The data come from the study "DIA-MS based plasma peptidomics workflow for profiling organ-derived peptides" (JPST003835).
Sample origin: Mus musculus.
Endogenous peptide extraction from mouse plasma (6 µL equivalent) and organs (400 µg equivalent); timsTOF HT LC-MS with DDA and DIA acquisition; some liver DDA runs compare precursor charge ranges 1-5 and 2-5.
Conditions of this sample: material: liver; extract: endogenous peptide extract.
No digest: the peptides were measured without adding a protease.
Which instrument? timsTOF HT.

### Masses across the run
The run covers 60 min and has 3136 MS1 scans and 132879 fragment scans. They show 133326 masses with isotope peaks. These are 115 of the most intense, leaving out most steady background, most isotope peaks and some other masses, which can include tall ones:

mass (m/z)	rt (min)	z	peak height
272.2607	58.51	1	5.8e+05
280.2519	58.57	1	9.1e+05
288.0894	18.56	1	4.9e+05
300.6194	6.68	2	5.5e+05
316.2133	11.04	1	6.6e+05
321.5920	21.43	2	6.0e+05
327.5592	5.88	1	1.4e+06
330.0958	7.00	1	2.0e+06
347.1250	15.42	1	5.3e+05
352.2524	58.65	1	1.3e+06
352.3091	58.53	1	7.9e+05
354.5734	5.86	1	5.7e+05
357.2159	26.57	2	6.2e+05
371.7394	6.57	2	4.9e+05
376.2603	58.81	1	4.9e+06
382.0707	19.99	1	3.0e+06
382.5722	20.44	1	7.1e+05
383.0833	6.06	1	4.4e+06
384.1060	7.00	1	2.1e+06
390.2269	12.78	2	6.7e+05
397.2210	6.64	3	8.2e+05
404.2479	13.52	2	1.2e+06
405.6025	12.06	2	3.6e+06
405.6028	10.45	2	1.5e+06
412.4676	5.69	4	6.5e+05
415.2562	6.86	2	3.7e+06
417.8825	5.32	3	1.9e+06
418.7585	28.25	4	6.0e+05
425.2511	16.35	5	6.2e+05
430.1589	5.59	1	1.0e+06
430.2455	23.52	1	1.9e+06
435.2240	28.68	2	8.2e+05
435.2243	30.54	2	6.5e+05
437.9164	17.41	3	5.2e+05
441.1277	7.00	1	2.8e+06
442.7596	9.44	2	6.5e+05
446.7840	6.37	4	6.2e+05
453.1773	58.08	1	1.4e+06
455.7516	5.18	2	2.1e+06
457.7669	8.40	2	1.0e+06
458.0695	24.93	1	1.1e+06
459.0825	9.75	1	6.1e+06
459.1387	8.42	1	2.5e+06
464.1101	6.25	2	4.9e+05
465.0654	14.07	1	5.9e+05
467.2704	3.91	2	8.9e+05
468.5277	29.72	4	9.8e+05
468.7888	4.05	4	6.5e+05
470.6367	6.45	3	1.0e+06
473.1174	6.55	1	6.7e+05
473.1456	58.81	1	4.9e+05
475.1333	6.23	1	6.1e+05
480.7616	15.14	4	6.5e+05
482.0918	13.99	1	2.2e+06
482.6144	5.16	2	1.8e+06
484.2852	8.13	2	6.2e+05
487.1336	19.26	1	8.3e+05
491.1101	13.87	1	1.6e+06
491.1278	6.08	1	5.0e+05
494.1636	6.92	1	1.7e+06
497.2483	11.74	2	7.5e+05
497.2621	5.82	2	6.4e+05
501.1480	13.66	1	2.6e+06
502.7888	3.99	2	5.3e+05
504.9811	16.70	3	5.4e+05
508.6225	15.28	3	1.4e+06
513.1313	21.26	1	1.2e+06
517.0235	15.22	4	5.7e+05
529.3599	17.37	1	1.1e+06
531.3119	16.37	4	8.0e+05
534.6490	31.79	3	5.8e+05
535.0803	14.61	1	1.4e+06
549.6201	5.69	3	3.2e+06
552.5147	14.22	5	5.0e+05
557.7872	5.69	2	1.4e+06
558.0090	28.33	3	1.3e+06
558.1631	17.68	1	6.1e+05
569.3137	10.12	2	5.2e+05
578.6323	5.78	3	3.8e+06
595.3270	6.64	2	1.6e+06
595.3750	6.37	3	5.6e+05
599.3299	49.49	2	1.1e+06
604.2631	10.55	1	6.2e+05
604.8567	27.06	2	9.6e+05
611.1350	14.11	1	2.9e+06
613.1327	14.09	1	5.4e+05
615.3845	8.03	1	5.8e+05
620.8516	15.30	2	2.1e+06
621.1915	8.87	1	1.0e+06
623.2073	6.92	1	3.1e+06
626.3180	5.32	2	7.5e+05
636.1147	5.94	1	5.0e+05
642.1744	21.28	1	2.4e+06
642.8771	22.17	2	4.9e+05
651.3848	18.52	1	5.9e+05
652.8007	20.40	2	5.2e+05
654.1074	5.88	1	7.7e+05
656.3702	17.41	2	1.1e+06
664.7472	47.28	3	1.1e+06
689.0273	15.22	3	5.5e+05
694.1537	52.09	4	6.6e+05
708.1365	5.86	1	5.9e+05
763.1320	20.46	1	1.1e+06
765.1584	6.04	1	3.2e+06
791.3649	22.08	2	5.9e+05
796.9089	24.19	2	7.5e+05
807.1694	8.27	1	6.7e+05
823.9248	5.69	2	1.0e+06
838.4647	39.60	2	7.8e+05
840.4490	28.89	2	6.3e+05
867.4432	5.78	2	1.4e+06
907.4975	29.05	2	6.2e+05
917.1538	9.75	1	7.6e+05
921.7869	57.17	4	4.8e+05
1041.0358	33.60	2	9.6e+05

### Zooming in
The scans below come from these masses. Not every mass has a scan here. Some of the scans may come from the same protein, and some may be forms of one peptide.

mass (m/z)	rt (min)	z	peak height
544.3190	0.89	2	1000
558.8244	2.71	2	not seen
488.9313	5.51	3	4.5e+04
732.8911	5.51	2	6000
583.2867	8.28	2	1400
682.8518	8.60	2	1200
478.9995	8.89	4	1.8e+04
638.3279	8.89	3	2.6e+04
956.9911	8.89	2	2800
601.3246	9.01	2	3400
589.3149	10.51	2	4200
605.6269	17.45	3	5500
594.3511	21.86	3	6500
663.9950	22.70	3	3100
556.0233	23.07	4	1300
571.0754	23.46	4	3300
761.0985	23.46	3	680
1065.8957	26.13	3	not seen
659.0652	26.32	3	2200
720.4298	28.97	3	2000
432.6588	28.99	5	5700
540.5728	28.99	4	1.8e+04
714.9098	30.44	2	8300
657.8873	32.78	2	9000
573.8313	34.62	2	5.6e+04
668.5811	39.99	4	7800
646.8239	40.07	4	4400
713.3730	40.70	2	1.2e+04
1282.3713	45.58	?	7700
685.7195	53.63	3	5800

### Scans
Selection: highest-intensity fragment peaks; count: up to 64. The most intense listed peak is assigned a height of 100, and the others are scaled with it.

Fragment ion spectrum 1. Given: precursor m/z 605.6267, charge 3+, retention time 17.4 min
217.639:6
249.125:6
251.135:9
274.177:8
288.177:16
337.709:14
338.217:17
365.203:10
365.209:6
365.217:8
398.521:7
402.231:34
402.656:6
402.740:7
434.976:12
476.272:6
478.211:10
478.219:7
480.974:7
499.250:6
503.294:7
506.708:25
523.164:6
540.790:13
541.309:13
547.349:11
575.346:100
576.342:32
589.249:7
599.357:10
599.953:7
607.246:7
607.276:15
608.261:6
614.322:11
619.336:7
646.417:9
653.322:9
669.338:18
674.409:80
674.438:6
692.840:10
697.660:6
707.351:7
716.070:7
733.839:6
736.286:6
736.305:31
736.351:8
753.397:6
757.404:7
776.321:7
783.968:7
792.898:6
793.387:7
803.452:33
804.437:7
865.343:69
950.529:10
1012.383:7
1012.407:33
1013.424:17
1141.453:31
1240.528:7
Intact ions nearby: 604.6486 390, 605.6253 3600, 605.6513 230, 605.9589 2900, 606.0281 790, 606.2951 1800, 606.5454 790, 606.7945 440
Fragment assignments:
m/z 288.177: b5^2
m/z 337.709: b6^2
m/z 365.203: b3
m/z 402.231: b7^2
m/z 478.211: y4
m/z 506.708: y8^2
m/z 547.349: a5
m/z 575.346: b5
m/z 589.249: y5-H2O
m/z 599.953: precursor-NH3^3
m/z 607.246: y5
m/z 646.417: a6
m/z 669.338: b11^2
m/z 674.409: b6
m/z 733.839: b12^2
m/z 736.305: y6
m/z 803.452: b7
m/z 865.343: y7
m/z 950.529: b8
m/z 1012.407: y8
m/z 1141.453: y9
m/z 1240.528: y10
Proposed peptide: RHAPLVEFEEEESDK
Conf.: 0.99

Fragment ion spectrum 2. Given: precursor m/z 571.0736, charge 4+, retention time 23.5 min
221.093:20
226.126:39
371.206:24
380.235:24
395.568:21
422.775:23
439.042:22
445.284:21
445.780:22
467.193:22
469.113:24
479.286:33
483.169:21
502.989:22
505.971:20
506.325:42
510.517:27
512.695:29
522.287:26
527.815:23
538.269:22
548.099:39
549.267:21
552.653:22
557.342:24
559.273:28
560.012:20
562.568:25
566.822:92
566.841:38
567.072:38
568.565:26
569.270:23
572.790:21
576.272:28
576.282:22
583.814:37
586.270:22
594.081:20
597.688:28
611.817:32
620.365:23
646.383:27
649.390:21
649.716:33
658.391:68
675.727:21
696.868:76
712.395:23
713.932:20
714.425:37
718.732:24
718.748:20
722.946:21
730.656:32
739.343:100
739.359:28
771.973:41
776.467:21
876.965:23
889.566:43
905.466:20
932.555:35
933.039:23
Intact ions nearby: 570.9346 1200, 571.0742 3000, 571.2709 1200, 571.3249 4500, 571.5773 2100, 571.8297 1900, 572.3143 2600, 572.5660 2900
Fragment assignments:
m/z 380.235: b6-NH3^2
m/z 445.284: b7^2
m/z 566.822: precursor-NH3^4
m/z 567.072: precursor-NH3^4 M+1
m/z 576.282: y5
m/z 583.814: y10^2
m/z 649.390: b11-H2O^2
m/z 658.391: b11^2
m/z 696.868: y12^2
m/z 713.932: b12-NH3^2
m/z 739.343: y6
m/z 771.973: b13^2
m/z 776.467: b6
m/z 889.566: b7
m/z 932.555: b16^2
Proposed peptide: KSLRKYLPESLKVYGTVYH
Conf.: 0.90

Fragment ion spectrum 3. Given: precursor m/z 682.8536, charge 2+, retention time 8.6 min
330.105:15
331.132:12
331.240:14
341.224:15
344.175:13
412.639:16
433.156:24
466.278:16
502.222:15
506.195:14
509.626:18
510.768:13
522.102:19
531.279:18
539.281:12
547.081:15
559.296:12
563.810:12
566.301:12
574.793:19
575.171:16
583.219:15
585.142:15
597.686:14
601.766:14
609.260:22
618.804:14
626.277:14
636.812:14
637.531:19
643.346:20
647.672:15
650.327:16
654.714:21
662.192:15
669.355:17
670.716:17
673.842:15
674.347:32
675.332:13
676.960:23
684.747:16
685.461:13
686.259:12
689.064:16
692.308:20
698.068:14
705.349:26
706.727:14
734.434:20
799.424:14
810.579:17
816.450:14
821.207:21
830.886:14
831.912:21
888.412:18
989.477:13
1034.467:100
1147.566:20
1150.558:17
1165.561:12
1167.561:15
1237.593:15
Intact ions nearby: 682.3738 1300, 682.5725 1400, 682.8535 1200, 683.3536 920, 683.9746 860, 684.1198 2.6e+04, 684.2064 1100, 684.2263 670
Fragment assignments:
m/z 331.240: y3
m/z 344.175: b7-H2O^2
m/z 618.804: y12^2
m/z 643.346: y6-NH3
m/z 673.842: precursor-H2O^2
m/z 674.347: precursor-NH3^2
m/z 705.349: b7
m/z 888.412: b9-NH3
m/z 1034.467: b10
m/z 1147.566: b11
Proposed peptide: KSGETTTAEEIKA
Conf.: 0.90

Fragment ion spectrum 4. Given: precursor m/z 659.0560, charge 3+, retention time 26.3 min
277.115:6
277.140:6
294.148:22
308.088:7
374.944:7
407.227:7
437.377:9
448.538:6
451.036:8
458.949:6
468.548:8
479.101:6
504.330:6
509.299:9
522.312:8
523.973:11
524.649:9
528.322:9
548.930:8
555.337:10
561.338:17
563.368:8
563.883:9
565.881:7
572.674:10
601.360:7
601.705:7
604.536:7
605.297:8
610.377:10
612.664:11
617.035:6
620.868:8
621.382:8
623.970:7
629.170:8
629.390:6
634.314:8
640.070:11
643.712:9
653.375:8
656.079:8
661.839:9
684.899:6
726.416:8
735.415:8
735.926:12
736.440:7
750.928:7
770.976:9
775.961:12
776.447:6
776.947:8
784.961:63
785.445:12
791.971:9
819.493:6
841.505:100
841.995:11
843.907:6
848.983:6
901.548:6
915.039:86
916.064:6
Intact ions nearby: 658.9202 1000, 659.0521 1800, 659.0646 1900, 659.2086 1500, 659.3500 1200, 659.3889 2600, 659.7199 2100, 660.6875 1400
Fragment assignments:
m/z 277.115: y2-NH3
m/z 294.148: y2
m/z 407.227: y3
m/z 563.368: b10^2
m/z 620.868: b11^2
m/z 653.375: precursor-NH3^3
m/z 684.899: b12^2
m/z 726.416: b13-H2O^2
m/z 735.415: y6
m/z 775.961: b14-H2O^2
m/z 776.447: b14-NH3^2
m/z 776.947: b14-NH3^2 M+1
m/z 784.961: b14^2
m/z 841.505: b15^2
m/z 915.039: b16^2
Proposed peptide: ALRITKNKLSDQTVLFQ
Conf.: 0.90

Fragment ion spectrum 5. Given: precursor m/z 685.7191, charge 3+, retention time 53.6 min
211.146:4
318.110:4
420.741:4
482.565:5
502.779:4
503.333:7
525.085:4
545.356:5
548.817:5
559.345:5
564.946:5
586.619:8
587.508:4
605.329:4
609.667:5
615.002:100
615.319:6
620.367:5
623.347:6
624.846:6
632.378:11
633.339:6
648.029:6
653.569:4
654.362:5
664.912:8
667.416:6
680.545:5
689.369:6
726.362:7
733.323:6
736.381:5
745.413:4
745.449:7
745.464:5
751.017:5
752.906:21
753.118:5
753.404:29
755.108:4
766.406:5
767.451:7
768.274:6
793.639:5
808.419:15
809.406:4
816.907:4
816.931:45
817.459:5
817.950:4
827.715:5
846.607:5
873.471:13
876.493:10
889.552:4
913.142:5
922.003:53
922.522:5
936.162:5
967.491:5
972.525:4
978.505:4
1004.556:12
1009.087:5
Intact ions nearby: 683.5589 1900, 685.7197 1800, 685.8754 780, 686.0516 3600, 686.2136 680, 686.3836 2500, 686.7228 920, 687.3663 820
Fragment assignments:
m/z 502.779: y8^2
m/z 503.333: y4
m/z 615.002: y16^3
m/z 624.846: y10^2
m/z 632.378: y5
m/z 648.029: y17^3
m/z 745.464: y6
m/z 752.906: y13^2
m/z 753.404: y13^2 M+1
m/z 808.419: y14-NH3^2
m/z 816.931: y14^2
m/z 873.471: y15^2
m/z 876.493: y7
m/z 922.003: y16^2
m/z 1004.556: y8
Proposed peptide: IVPLQGAQMLQMLEKSLR
Conf.: 0.99

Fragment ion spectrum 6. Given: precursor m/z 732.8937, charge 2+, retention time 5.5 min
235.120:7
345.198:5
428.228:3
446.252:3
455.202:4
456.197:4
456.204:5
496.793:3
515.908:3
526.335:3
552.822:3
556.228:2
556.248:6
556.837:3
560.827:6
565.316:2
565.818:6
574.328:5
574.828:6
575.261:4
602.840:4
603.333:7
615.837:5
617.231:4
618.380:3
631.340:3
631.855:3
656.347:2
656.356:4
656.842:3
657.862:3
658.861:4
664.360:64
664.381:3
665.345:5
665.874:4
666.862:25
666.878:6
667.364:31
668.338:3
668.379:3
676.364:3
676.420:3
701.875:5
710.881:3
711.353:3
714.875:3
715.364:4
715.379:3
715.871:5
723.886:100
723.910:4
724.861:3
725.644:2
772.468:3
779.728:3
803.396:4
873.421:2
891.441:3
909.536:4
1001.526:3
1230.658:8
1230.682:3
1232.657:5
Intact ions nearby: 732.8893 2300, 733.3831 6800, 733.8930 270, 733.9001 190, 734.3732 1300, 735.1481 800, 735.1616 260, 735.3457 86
Fragment assignments:
m/z 235.120: b2
m/z 345.198: b3-H2O
m/z 446.252: b4-H2O
m/z 455.202: y5
m/z 496.793: b9-H2O^2
m/z 526.335: int. PKTKA
m/z 556.248: y6
m/z 565.316: b10-H2O^2
m/z 565.818: b10-NH3^2
m/z 574.328: b10^2
m/z 574.828: b10^2 M+1
m/z 602.840: b11^2
m/z 615.837: y12^2
m/z 631.340: b12^2
m/z 657.862: b13-H2O^2
m/z 664.360: y13^2
m/z 666.862: b13^2
m/z 667.364: b13^2 M+1
m/z 723.886: precursor-H2O^2
m/z 873.421: y9
m/z 909.536: b8
m/z 1001.526: y10
m/z 1230.658: y12
Proposed peptide: HPKTKAFVTHGGAN
Conf.: 0.99

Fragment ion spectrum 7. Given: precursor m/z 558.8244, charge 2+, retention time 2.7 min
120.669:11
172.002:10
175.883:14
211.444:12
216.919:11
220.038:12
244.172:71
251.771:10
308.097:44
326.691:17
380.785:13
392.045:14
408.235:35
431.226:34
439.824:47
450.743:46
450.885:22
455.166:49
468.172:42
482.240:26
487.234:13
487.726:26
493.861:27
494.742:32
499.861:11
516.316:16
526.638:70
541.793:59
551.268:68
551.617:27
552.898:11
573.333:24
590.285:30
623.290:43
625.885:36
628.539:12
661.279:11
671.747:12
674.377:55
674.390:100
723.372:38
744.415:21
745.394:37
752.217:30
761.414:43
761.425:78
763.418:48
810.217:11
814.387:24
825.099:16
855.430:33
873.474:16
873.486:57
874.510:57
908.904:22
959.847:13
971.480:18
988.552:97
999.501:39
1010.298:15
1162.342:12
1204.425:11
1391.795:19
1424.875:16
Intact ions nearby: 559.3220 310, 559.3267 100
Fragment assignments:
m/z 516.316: y5
m/z 573.333: y6
m/z 674.390: y7
m/z 745.394: b8
m/z 761.414: y8
m/z 873.474: b9
m/z 874.510: y9
m/z 988.552: y10
Proposed peptide: KNLSTGSGKPK
Conf.: 0.99

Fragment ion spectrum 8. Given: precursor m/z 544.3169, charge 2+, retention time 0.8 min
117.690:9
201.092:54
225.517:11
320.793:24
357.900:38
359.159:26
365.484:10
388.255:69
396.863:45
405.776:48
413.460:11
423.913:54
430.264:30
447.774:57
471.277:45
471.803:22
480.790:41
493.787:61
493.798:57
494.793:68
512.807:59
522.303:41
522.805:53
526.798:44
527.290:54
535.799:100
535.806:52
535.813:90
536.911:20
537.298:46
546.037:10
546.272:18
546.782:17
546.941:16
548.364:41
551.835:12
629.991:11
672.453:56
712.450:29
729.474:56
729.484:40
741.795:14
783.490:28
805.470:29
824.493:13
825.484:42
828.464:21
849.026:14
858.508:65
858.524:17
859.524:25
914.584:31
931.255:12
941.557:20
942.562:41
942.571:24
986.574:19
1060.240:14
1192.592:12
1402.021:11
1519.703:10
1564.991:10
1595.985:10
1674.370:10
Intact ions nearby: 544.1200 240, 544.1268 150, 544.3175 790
Fragment assignments:
m/z 359.159: b4
m/z 388.255: y3
m/z 471.277: b9^2
m/z 493.787: y9^2
m/z 535.799: precursor-NH3^2
m/z 672.453: y5
m/z 712.450: y6-NH3
m/z 729.474: y6
m/z 828.464: b8
m/z 858.508: y7
m/z 941.557: b9
m/z 986.574: y9
Proposed peptide: TGAEGKRKLQ
Conf.: 0.99

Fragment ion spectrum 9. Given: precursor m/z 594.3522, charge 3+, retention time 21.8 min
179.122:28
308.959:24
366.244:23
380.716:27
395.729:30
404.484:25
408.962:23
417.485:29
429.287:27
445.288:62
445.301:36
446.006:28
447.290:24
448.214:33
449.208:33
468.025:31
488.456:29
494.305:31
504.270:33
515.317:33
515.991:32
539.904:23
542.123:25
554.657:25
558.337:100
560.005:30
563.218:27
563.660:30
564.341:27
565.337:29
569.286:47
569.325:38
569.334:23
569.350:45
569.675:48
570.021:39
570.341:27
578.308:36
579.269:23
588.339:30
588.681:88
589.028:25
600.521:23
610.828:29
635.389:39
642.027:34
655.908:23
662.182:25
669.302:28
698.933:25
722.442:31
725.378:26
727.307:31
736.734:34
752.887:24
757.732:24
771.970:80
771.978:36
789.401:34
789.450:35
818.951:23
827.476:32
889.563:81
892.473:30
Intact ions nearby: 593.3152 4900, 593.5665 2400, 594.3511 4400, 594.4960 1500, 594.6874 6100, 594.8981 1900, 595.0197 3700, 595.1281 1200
Relative to scan 2, the neutral mass is about 500.23 Da lighter. The peaks in common include that scan's b7, b7^2 and b13^2.
Fragment assignments:
m/z 445.288: b7^2
m/z 558.337: b9^2
m/z 588.339: precursor-H2O^3
m/z 588.681: precursor-NH3^3
m/z 722.442: b12^2
m/z 771.970: b13^2
m/z 889.563: b7
m/z 892.473: y8
Proposed peptide: KSLRKYLPESLKVYG
Conf.: 0.90

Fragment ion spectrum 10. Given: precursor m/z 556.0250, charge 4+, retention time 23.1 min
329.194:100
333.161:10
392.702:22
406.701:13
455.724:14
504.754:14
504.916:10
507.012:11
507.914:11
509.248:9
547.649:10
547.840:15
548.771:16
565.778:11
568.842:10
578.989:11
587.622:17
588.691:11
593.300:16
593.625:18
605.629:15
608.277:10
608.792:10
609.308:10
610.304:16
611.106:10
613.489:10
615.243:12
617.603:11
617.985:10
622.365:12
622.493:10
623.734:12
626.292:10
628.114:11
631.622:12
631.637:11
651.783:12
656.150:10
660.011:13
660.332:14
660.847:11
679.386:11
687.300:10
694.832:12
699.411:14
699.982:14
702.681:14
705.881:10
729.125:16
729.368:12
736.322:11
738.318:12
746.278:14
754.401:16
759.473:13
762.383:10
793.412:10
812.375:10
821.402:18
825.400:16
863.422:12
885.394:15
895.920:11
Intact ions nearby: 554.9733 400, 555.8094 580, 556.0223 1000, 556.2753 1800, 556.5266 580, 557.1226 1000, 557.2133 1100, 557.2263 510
Fragment assignments:
m/z 329.194: y3
m/z 333.161: b5^2
m/z 406.701: b6^2
m/z 504.754: b8^2
m/z 593.300: b14^3
m/z 631.637: b15^3
m/z 660.011: y16^3
m/z 702.681: y17^3
m/z 812.375: b6
Proposed peptide: DQQHRFPVFM(+15.99)GRVYDPRG
Conf.: 0.90

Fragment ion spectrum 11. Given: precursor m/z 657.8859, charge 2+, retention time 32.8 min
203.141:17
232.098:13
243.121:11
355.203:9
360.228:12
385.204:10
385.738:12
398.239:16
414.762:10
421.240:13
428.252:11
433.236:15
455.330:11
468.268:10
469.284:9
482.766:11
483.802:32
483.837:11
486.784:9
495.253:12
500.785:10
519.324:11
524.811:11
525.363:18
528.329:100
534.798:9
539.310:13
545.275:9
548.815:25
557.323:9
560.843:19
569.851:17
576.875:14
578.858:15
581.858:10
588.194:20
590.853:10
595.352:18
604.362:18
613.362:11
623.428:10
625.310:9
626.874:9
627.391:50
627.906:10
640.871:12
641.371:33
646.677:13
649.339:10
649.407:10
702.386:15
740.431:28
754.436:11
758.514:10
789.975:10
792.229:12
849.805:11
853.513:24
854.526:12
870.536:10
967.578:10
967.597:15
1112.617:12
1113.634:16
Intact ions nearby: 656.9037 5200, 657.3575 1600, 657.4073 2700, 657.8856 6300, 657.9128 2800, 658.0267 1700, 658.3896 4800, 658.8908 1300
Fragment assignments:
m/z 203.141: y2
m/z 519.324: y11-H2O^2
m/z 528.329: y11^2
m/z 569.851: y12-H2O^2
m/z 578.858: y12^2
m/z 604.362: b13-H2O^2
m/z 613.362: b13^2
m/z 1112.617: b12
Proposed peptide: GTTPGGSITKVLIA
Conf.: 0.90

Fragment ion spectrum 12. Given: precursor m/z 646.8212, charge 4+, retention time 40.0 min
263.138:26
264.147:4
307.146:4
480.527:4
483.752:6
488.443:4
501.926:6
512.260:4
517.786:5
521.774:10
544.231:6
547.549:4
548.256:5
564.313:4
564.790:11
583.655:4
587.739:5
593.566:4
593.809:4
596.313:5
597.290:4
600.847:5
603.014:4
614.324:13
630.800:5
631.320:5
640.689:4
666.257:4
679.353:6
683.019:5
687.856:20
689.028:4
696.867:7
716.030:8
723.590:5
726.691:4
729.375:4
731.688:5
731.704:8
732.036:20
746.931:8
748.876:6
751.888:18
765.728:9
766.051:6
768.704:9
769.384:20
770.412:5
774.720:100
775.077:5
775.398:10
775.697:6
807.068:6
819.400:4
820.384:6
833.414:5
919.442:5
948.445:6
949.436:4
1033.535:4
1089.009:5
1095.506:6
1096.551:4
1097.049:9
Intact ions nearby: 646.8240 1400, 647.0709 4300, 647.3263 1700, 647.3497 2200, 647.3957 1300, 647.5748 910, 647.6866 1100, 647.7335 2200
Fragment assignments:
m/z 263.138: y2
m/z 512.260: b9-H2O^2
m/z 564.313: b5
m/z 564.790: b10^2
m/z 614.324: b11^2
m/z 679.353: b12-NH3^2
m/z 687.856: b12^2
m/z 731.704: b18^3
m/z 732.036: b18^3 M+1
m/z 751.888: b13^2
m/z 774.720: b19^3
m/z 807.068: b20^3
m/z 819.400: y20^3
m/z 833.414: b14^2
m/z 919.442: y7
m/z 1097.049: b18^2
Proposed peptide: KGYSKKDFSSVFQYLREEEPF
Conf.: 0.99

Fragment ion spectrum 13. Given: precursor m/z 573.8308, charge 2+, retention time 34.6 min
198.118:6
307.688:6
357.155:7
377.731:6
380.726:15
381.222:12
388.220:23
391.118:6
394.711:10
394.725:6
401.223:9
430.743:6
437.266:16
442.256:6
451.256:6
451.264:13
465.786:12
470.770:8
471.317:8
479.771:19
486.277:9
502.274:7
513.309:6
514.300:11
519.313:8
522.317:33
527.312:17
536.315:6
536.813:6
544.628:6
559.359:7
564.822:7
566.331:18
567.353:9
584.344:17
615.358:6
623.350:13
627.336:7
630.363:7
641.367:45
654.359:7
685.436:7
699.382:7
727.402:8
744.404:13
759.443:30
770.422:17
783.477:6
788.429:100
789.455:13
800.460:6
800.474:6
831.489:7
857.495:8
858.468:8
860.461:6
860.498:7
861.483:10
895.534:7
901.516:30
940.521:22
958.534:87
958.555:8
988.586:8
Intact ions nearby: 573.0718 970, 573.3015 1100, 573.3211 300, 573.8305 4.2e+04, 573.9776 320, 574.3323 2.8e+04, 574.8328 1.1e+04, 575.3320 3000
Fragment assignments:
m/z 388.220: b4
m/z 394.725: b8^2
m/z 401.223: int. PVGF
m/z 442.256: b9-H2O^2
m/z 451.264: b9^2
m/z 470.770: b10-H2O^2
m/z 479.771: b10^2
m/z 486.277: y10-NH3^2
m/z 527.312: b11-H2O^2
m/z 536.315: b11^2
m/z 536.813: b11^2 M+1
m/z 564.822: precursor-H2O^2
m/z 566.331: b6-H2O
m/z 584.344: b6
m/z 623.350: b7-H2O
m/z 641.367: b7
m/z 759.443: y8
m/z 770.422: b8-H2O
m/z 788.429: b8
m/z 860.498: y9
m/z 901.516: b9
m/z 940.521: b10-H2O
m/z 958.534: b10
m/z 988.586: y10
Proposed peptide: ASKTPVGFIGLG
Conf.: 0.99

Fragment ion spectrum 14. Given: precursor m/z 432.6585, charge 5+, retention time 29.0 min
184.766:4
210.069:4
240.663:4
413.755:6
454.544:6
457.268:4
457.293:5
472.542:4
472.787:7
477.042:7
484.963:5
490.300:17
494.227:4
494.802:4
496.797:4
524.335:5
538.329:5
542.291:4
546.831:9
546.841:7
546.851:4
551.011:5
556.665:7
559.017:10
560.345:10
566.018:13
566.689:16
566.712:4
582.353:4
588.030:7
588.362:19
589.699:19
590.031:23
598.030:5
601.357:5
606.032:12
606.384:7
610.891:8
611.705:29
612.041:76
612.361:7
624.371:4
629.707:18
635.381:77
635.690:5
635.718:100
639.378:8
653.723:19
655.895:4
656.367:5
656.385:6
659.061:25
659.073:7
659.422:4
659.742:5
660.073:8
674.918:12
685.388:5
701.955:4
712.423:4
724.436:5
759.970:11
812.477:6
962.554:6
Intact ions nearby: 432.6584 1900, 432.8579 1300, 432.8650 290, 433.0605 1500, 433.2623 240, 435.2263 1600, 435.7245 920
Fragment assignments:
m/z 490.300: y8^2
m/z 524.335: y4
m/z 538.329: y9-NH3^2
m/z 546.831: y9^2
m/z 559.017: y15^3
m/z 588.030: y16^3
m/z 610.891: y10^2
m/z 611.705: y17^3
m/z 635.381: y18^3
m/z 635.718: b19^3
m/z 659.061: y19^3
m/z 674.918: y12^2
m/z 724.436: y13^2
m/z 759.970: y14^2
m/z 962.554: y8-NH3
Proposed peptide: (+42.01)-AAAAASRAVGAKLGLREIRVH
Conf.: 0.99

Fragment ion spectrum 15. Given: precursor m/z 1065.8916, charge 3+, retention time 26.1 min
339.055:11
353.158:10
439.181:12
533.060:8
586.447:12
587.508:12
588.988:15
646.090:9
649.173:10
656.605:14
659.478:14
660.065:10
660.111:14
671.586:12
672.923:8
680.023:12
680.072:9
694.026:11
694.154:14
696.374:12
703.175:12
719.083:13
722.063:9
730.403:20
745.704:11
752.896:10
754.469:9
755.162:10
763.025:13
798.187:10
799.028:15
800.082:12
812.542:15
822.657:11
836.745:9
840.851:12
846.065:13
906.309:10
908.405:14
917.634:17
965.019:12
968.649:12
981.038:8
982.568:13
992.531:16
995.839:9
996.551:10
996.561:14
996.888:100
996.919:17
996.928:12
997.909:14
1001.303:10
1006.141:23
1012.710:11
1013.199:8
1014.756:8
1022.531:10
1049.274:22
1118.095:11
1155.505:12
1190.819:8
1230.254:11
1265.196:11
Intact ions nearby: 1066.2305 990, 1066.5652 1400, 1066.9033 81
Fragment assignments: nothing assigned
Proposed peptide: none found

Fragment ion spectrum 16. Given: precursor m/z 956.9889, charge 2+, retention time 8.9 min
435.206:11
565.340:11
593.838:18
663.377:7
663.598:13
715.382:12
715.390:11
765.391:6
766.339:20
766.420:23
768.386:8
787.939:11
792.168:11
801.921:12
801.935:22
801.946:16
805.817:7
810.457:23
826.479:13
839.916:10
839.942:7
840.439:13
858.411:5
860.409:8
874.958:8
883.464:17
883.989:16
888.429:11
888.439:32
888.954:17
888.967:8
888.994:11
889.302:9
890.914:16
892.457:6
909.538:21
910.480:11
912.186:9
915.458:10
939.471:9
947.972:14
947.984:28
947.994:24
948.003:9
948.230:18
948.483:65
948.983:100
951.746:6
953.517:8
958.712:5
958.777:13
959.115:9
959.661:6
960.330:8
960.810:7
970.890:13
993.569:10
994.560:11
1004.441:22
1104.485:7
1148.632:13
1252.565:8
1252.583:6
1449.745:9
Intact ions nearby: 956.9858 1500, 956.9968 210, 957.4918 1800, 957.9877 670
Relative to scan 6, the neutral mass is about 448.19 Da heavier. Shared peaks include that scan's b8. Shifted by that mass, divided by the ion's charge: scan 6's y6 to 1004.441 (y10 here), y12^2 to 839.942 (y16^2 here).
Fragment assignments:
m/z 593.838: b11-H2O^2
m/z 715.382: b14-NH3^2
m/z 766.339: y8
m/z 801.935: b16^2
m/z 810.457: b7
m/z 839.942: y16^2
m/z 840.439: y16^2 M+1
m/z 874.958: b17-NH3^2
m/z 883.464: b17^2
m/z 909.538: b8
m/z 947.984: precursor-H2O^2
m/z 948.483: precursor-NH3^2
m/z 948.983: precursor-NH3^2 M+1
m/z 993.569: b9-NH3
m/z 1004.441: y10
Proposed peptide: HPKTKAFVTHGGANGVYE
Conf.: 0.90

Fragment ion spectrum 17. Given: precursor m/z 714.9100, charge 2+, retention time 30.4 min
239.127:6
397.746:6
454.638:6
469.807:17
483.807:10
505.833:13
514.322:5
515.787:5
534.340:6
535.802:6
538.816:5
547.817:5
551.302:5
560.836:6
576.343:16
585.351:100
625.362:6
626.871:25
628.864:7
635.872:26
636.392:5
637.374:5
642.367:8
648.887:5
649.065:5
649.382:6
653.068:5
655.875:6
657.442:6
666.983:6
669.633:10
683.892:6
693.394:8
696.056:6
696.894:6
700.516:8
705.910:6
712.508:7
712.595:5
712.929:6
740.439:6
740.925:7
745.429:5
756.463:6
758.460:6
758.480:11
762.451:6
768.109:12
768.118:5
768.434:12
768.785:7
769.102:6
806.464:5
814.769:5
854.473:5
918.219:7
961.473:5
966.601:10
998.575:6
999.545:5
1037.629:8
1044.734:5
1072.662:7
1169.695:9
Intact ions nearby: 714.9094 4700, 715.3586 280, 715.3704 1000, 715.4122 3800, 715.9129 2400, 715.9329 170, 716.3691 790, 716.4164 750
Fragment assignments:
m/z 547.817: b12-H2O^2
m/z 576.343: y12-H2O^2
m/z 585.351: y12^2
m/z 626.871: y13-H2O^2
m/z 635.872: y13^2
m/z 648.887: b14^2
m/z 657.442: y6
m/z 705.910: precursor-H2O^2
m/z 758.480: y7
m/z 998.575: y10-NH3
m/z 999.545: b11
m/z 1169.695: y12
Proposed peptide: GTTPGGSITKVLIAN
Conf.: 0.90

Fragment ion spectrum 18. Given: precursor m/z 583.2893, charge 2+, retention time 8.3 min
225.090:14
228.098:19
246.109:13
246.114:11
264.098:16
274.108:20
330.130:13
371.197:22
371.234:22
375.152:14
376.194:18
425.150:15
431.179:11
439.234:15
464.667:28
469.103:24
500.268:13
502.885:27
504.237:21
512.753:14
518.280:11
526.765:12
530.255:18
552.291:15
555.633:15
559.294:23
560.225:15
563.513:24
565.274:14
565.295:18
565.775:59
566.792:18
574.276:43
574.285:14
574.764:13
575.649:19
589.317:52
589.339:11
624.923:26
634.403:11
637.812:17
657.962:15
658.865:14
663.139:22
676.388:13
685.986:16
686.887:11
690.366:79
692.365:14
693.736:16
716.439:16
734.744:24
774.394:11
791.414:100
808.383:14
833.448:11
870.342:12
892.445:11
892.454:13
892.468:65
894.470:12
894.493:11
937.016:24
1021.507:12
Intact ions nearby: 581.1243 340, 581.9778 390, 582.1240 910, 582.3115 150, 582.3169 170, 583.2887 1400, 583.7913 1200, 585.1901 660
Fragment assignments:
m/z 246.109: a3
m/z 274.108: b3
m/z 330.130: int. AEE
m/z 371.234: y3-H2O
m/z 375.152: b4
m/z 431.179: int. TAEE
m/z 500.268: y4-H2O
m/z 518.280: y4
m/z 574.276: precursor-H2O^2
m/z 574.764: precursor-NH3^2
m/z 589.317: y5
m/z 690.366: y6
m/z 774.394: y7-NH3
m/z 791.414: y7
m/z 892.468: y8
m/z 1021.507: y9
Proposed peptide: SGETTTAEEIK
Conf.: 0.99

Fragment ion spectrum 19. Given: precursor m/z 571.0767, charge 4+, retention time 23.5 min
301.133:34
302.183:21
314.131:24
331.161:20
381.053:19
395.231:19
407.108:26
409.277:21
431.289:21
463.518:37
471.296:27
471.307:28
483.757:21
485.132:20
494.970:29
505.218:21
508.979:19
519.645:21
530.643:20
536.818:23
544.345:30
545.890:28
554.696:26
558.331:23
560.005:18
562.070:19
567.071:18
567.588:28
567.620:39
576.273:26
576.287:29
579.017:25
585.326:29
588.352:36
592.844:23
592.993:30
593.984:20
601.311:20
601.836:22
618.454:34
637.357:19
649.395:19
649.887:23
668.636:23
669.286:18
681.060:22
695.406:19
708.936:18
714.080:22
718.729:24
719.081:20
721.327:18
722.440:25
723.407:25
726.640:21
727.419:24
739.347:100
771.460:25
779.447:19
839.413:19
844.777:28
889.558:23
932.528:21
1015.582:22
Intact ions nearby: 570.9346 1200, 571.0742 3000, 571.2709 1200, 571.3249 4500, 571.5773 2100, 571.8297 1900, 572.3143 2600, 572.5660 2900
Same precursor as scan 2 and at about the same time. Recurring here: that scan's b7, y5 and y6.
Fragment assignments:
m/z 483.757: y8^2
m/z 558.331: b9^2
m/z 576.273: y5
m/z 588.352: b15^3
m/z 592.844: b10-H2O^2
m/z 649.395: b11-H2O^2
m/z 649.887: b11-NH3^2
m/z 721.327: y6-H2O
m/z 722.440: b12^2
m/z 739.347: y6
m/z 889.558: b7
m/z 932.528: b16^2
Proposed peptide: KSLRKYLPESLKVYGTVYH
Conf.: 0.90

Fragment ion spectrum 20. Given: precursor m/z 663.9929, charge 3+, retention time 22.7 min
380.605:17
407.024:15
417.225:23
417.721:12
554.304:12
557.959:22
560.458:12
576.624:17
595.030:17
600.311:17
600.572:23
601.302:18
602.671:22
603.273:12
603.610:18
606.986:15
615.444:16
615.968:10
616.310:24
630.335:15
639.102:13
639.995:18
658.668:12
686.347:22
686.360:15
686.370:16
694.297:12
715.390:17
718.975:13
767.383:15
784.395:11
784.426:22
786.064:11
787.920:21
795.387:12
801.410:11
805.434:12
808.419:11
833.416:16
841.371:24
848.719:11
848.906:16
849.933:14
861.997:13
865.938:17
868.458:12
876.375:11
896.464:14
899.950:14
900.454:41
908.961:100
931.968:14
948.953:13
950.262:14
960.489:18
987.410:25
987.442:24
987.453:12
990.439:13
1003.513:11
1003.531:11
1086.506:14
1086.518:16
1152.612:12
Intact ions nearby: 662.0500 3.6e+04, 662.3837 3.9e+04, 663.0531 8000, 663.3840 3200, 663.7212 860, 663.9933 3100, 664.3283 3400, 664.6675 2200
Fragment assignments:
m/z 554.304: b5-H2O
m/z 686.360: b6
m/z 784.395: b14^2
m/z 805.434: a7
m/z 833.416: b7
m/z 848.906: b15^2
m/z 987.442: y8
m/z 1003.531: b9
m/z 1086.506: y9
Proposed peptide: RVTQSNFAVGYKTDEFQ
Conf.: 0.90

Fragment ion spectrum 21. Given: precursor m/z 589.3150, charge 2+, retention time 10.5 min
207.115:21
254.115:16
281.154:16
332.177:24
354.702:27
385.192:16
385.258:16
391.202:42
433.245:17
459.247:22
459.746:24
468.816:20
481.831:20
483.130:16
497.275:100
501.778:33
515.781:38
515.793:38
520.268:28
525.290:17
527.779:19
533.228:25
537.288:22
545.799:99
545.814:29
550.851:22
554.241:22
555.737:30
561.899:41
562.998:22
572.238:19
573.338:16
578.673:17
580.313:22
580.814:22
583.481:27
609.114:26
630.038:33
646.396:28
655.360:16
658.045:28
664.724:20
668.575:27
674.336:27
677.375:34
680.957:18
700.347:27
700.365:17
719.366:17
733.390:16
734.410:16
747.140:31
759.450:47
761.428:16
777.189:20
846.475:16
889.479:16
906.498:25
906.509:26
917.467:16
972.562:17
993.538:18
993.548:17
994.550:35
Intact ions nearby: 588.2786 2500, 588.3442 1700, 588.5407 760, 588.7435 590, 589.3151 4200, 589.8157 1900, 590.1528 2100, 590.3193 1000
Fragment assignments:
m/z 254.115: b3-H2O
m/z 332.177: y3
m/z 385.258: int. GKKA
m/z 459.247: b9^2
m/z 459.746: b9^2 M+1
m/z 497.275: y9^2
m/z 515.793: b10^2
m/z 533.228: b5
m/z 537.288: y10-NH3^2
m/z 545.799: y10^2
m/z 572.238: b6-H2O
m/z 580.313: precursor-H2O^2
m/z 580.814: precursor-H2O^2 M+1
m/z 700.347: b7-H2O
m/z 759.450: y7
m/z 889.479: y8-NH3
m/z 906.509: y8
m/z 917.467: b9
m/z 993.538: y9
Proposed peptide: SPSFNGKKALE
Conf.: 0.99

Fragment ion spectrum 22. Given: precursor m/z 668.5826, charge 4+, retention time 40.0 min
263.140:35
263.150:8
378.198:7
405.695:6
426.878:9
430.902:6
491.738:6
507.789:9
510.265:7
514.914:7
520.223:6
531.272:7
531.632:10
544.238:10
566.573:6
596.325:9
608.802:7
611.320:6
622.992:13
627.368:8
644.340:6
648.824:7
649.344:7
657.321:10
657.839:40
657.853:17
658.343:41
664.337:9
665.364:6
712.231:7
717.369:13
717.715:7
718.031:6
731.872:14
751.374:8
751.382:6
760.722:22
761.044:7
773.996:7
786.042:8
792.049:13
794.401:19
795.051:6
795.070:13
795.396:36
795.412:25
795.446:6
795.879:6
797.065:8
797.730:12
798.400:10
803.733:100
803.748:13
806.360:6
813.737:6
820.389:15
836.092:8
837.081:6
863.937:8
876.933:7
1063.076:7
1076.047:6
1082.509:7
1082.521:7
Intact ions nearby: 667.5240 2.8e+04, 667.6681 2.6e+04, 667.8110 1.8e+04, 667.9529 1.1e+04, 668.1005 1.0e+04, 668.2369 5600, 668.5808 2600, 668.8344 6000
Against scan 12, this peptide measures about 87.05 Da heavier. Shared peaks include scan 12's y2. Shifted by that mass, divided by the ion's charge: that scan's b11^2 to 657.839 (b12^2 here), b13^2 to 795.396 (b14^2 here), b14^2 to 876.933 (b15^2 here), b18^3 to 760.722 (b19^3 here), b19^3 to 803.733 (b20^3 here).
Fragment assignments:
m/z 263.140: y2
m/z 544.238: int. REEE
m/z 648.824: b12-H2O^2
m/z 657.839: b12^2
m/z 658.343: b12^2 M+1
m/z 664.337: precursor-NH3^4
m/z 717.715: b18^3
m/z 760.722: b19^3
m/z 795.396: b14^2
m/z 803.733: b20^3
m/z 806.360: y6
m/z 836.092: b21^3
m/z 876.933: b15^2
m/z 1076.047: b18^2
m/z 1082.521: y8
Proposed peptide: SKGYSKKDFSSVFQYLREEEPF
Conf.: 0.90

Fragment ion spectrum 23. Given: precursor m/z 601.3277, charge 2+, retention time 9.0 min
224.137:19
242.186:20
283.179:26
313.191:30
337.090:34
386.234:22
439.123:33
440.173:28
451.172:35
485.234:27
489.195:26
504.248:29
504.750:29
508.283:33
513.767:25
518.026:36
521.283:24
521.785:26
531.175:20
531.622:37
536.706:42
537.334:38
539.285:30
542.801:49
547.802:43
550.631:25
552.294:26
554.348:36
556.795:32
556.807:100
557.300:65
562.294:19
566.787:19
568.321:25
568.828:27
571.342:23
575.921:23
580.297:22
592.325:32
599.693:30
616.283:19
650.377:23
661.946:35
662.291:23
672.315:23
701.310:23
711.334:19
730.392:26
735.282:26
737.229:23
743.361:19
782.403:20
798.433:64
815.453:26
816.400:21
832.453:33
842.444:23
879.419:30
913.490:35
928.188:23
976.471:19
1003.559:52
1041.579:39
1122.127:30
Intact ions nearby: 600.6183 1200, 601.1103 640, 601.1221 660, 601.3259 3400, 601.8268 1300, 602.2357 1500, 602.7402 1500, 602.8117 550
Fragment assignments:
m/z 313.191: b3
m/z 521.283: b9^2
m/z 521.785: b9^2 M+1
m/z 547.802: b10-H2O^2
m/z 556.807: b10^2
m/z 557.300: y10-NH3^2
m/z 592.325: precursor-H2O^2
m/z 743.361: y7-H2O
m/z 798.433: b7
Proposed peptide: AQLKEEVDKAA
Conf.: 0.70

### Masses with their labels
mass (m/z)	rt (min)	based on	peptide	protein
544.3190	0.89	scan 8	TGAEGKRKLQ	Fkbp2
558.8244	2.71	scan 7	KNLSTGSGKPK	Glyat
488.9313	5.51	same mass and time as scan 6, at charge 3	HPKTKAFVTHGGAN	Ugt2b17
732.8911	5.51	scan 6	HPKTKAFVTHGGAN	Ugt2b17
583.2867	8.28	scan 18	SGETTTAEEIK	Acsf2
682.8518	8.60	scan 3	KSGETTTAEEIKA	Acsf2
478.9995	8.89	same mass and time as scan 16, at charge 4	HPKTKAFVTHGGANGVYE	Ugt2b17
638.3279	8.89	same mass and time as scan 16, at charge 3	HPKTKAFVTHGGANGVYE	Ugt2b17
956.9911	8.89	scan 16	HPKTKAFVTHGGANGVYE	Ugt2b17
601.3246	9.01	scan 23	AQLKEEVDKAA (uncertain)	Acsf2, if the peptide is right
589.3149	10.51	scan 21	SPSFNGKKALE	Acsf2
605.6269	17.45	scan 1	RHAPLVEFEEEESDK	Mccc1
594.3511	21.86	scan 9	KSLRKYLPESLKVYG	Glyat
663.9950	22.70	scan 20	RVTQSNFAVGYKTDEFQ	Vdac1
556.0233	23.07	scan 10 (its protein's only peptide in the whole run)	DQQHRFPVFM(+15.99)GRVYDPRG	Serping1 (rests on one peptide)
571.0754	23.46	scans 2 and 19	KSLRKYLPESLKVYGTVYH	Glyat
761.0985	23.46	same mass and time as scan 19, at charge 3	KSLRKYLPESLKVYGTVYH	Glyat
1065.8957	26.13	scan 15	not assigned	-
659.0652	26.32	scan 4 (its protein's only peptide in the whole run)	ALRITKNKLSDQTVLFQ	Me1 (rests on one peptide)
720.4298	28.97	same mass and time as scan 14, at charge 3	(+42.01)-AAAAASRAVGAKLGLREIRVH	Ndufa2
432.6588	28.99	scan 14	(+42.01)-AAAAASRAVGAKLGLREIRVH	Ndufa2
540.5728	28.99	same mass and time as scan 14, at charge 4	(+42.01)-AAAAASRAVGAKLGLREIRVH	Ndufa2
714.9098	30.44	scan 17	GTTPGGSITKVLIAN	Mccc1
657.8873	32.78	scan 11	GTTPGGSITKVLIA	Mccc1
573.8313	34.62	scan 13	ASKTPVGFIGLG	Hibadh
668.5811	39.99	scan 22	SKGYSKKDFSSVFQYLREEEPF	Hibadh
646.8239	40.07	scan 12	KGYSKKDFSSVFQYLREEEPF	Hibadh
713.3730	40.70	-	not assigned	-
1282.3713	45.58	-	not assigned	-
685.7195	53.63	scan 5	IVPLQGAQMLQMLEKSLR	Glyat

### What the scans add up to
- Scans 1, 11 and 17: 3 peptides of Methylcrotonoyl-CoA carboxylase subunit alpha, mitochondrial (Mccc1, Q99MR8). These scans cover residues 38-52 and 703-717 of its 717 residues.
- Scans 2, 5, 7, 9 and 19: 4 peptides of Glycine N-acyltransferase (Glyat, Q91XE0). These scans cover residues 2-34 and 151-161 of its 296 residues.
- Scans 3, 18 and 21: 3 peptides of Medium-chain acyl-CoA ligase ACSF2, mitochondrial (Acsf2, Q8VCW8). These scans cover residues 333-343 and 559-571 of its 615 residues. Scan 23 may belong here too.
- Scans 6 and 16: 2 peptides of UDP-glucuronosyltransferase 2B17 (Ugt2b17, P17717). These scans cover residues 366-383 of its 530 residues.
- Scans 12, 13 and 22: 3 peptides of 3-hydroxyisobutyrate dehydrogenase, mitochondrial (Hibadh, Q99L13). These scans cover residues 36-47 and 314-335 of its 335 residues.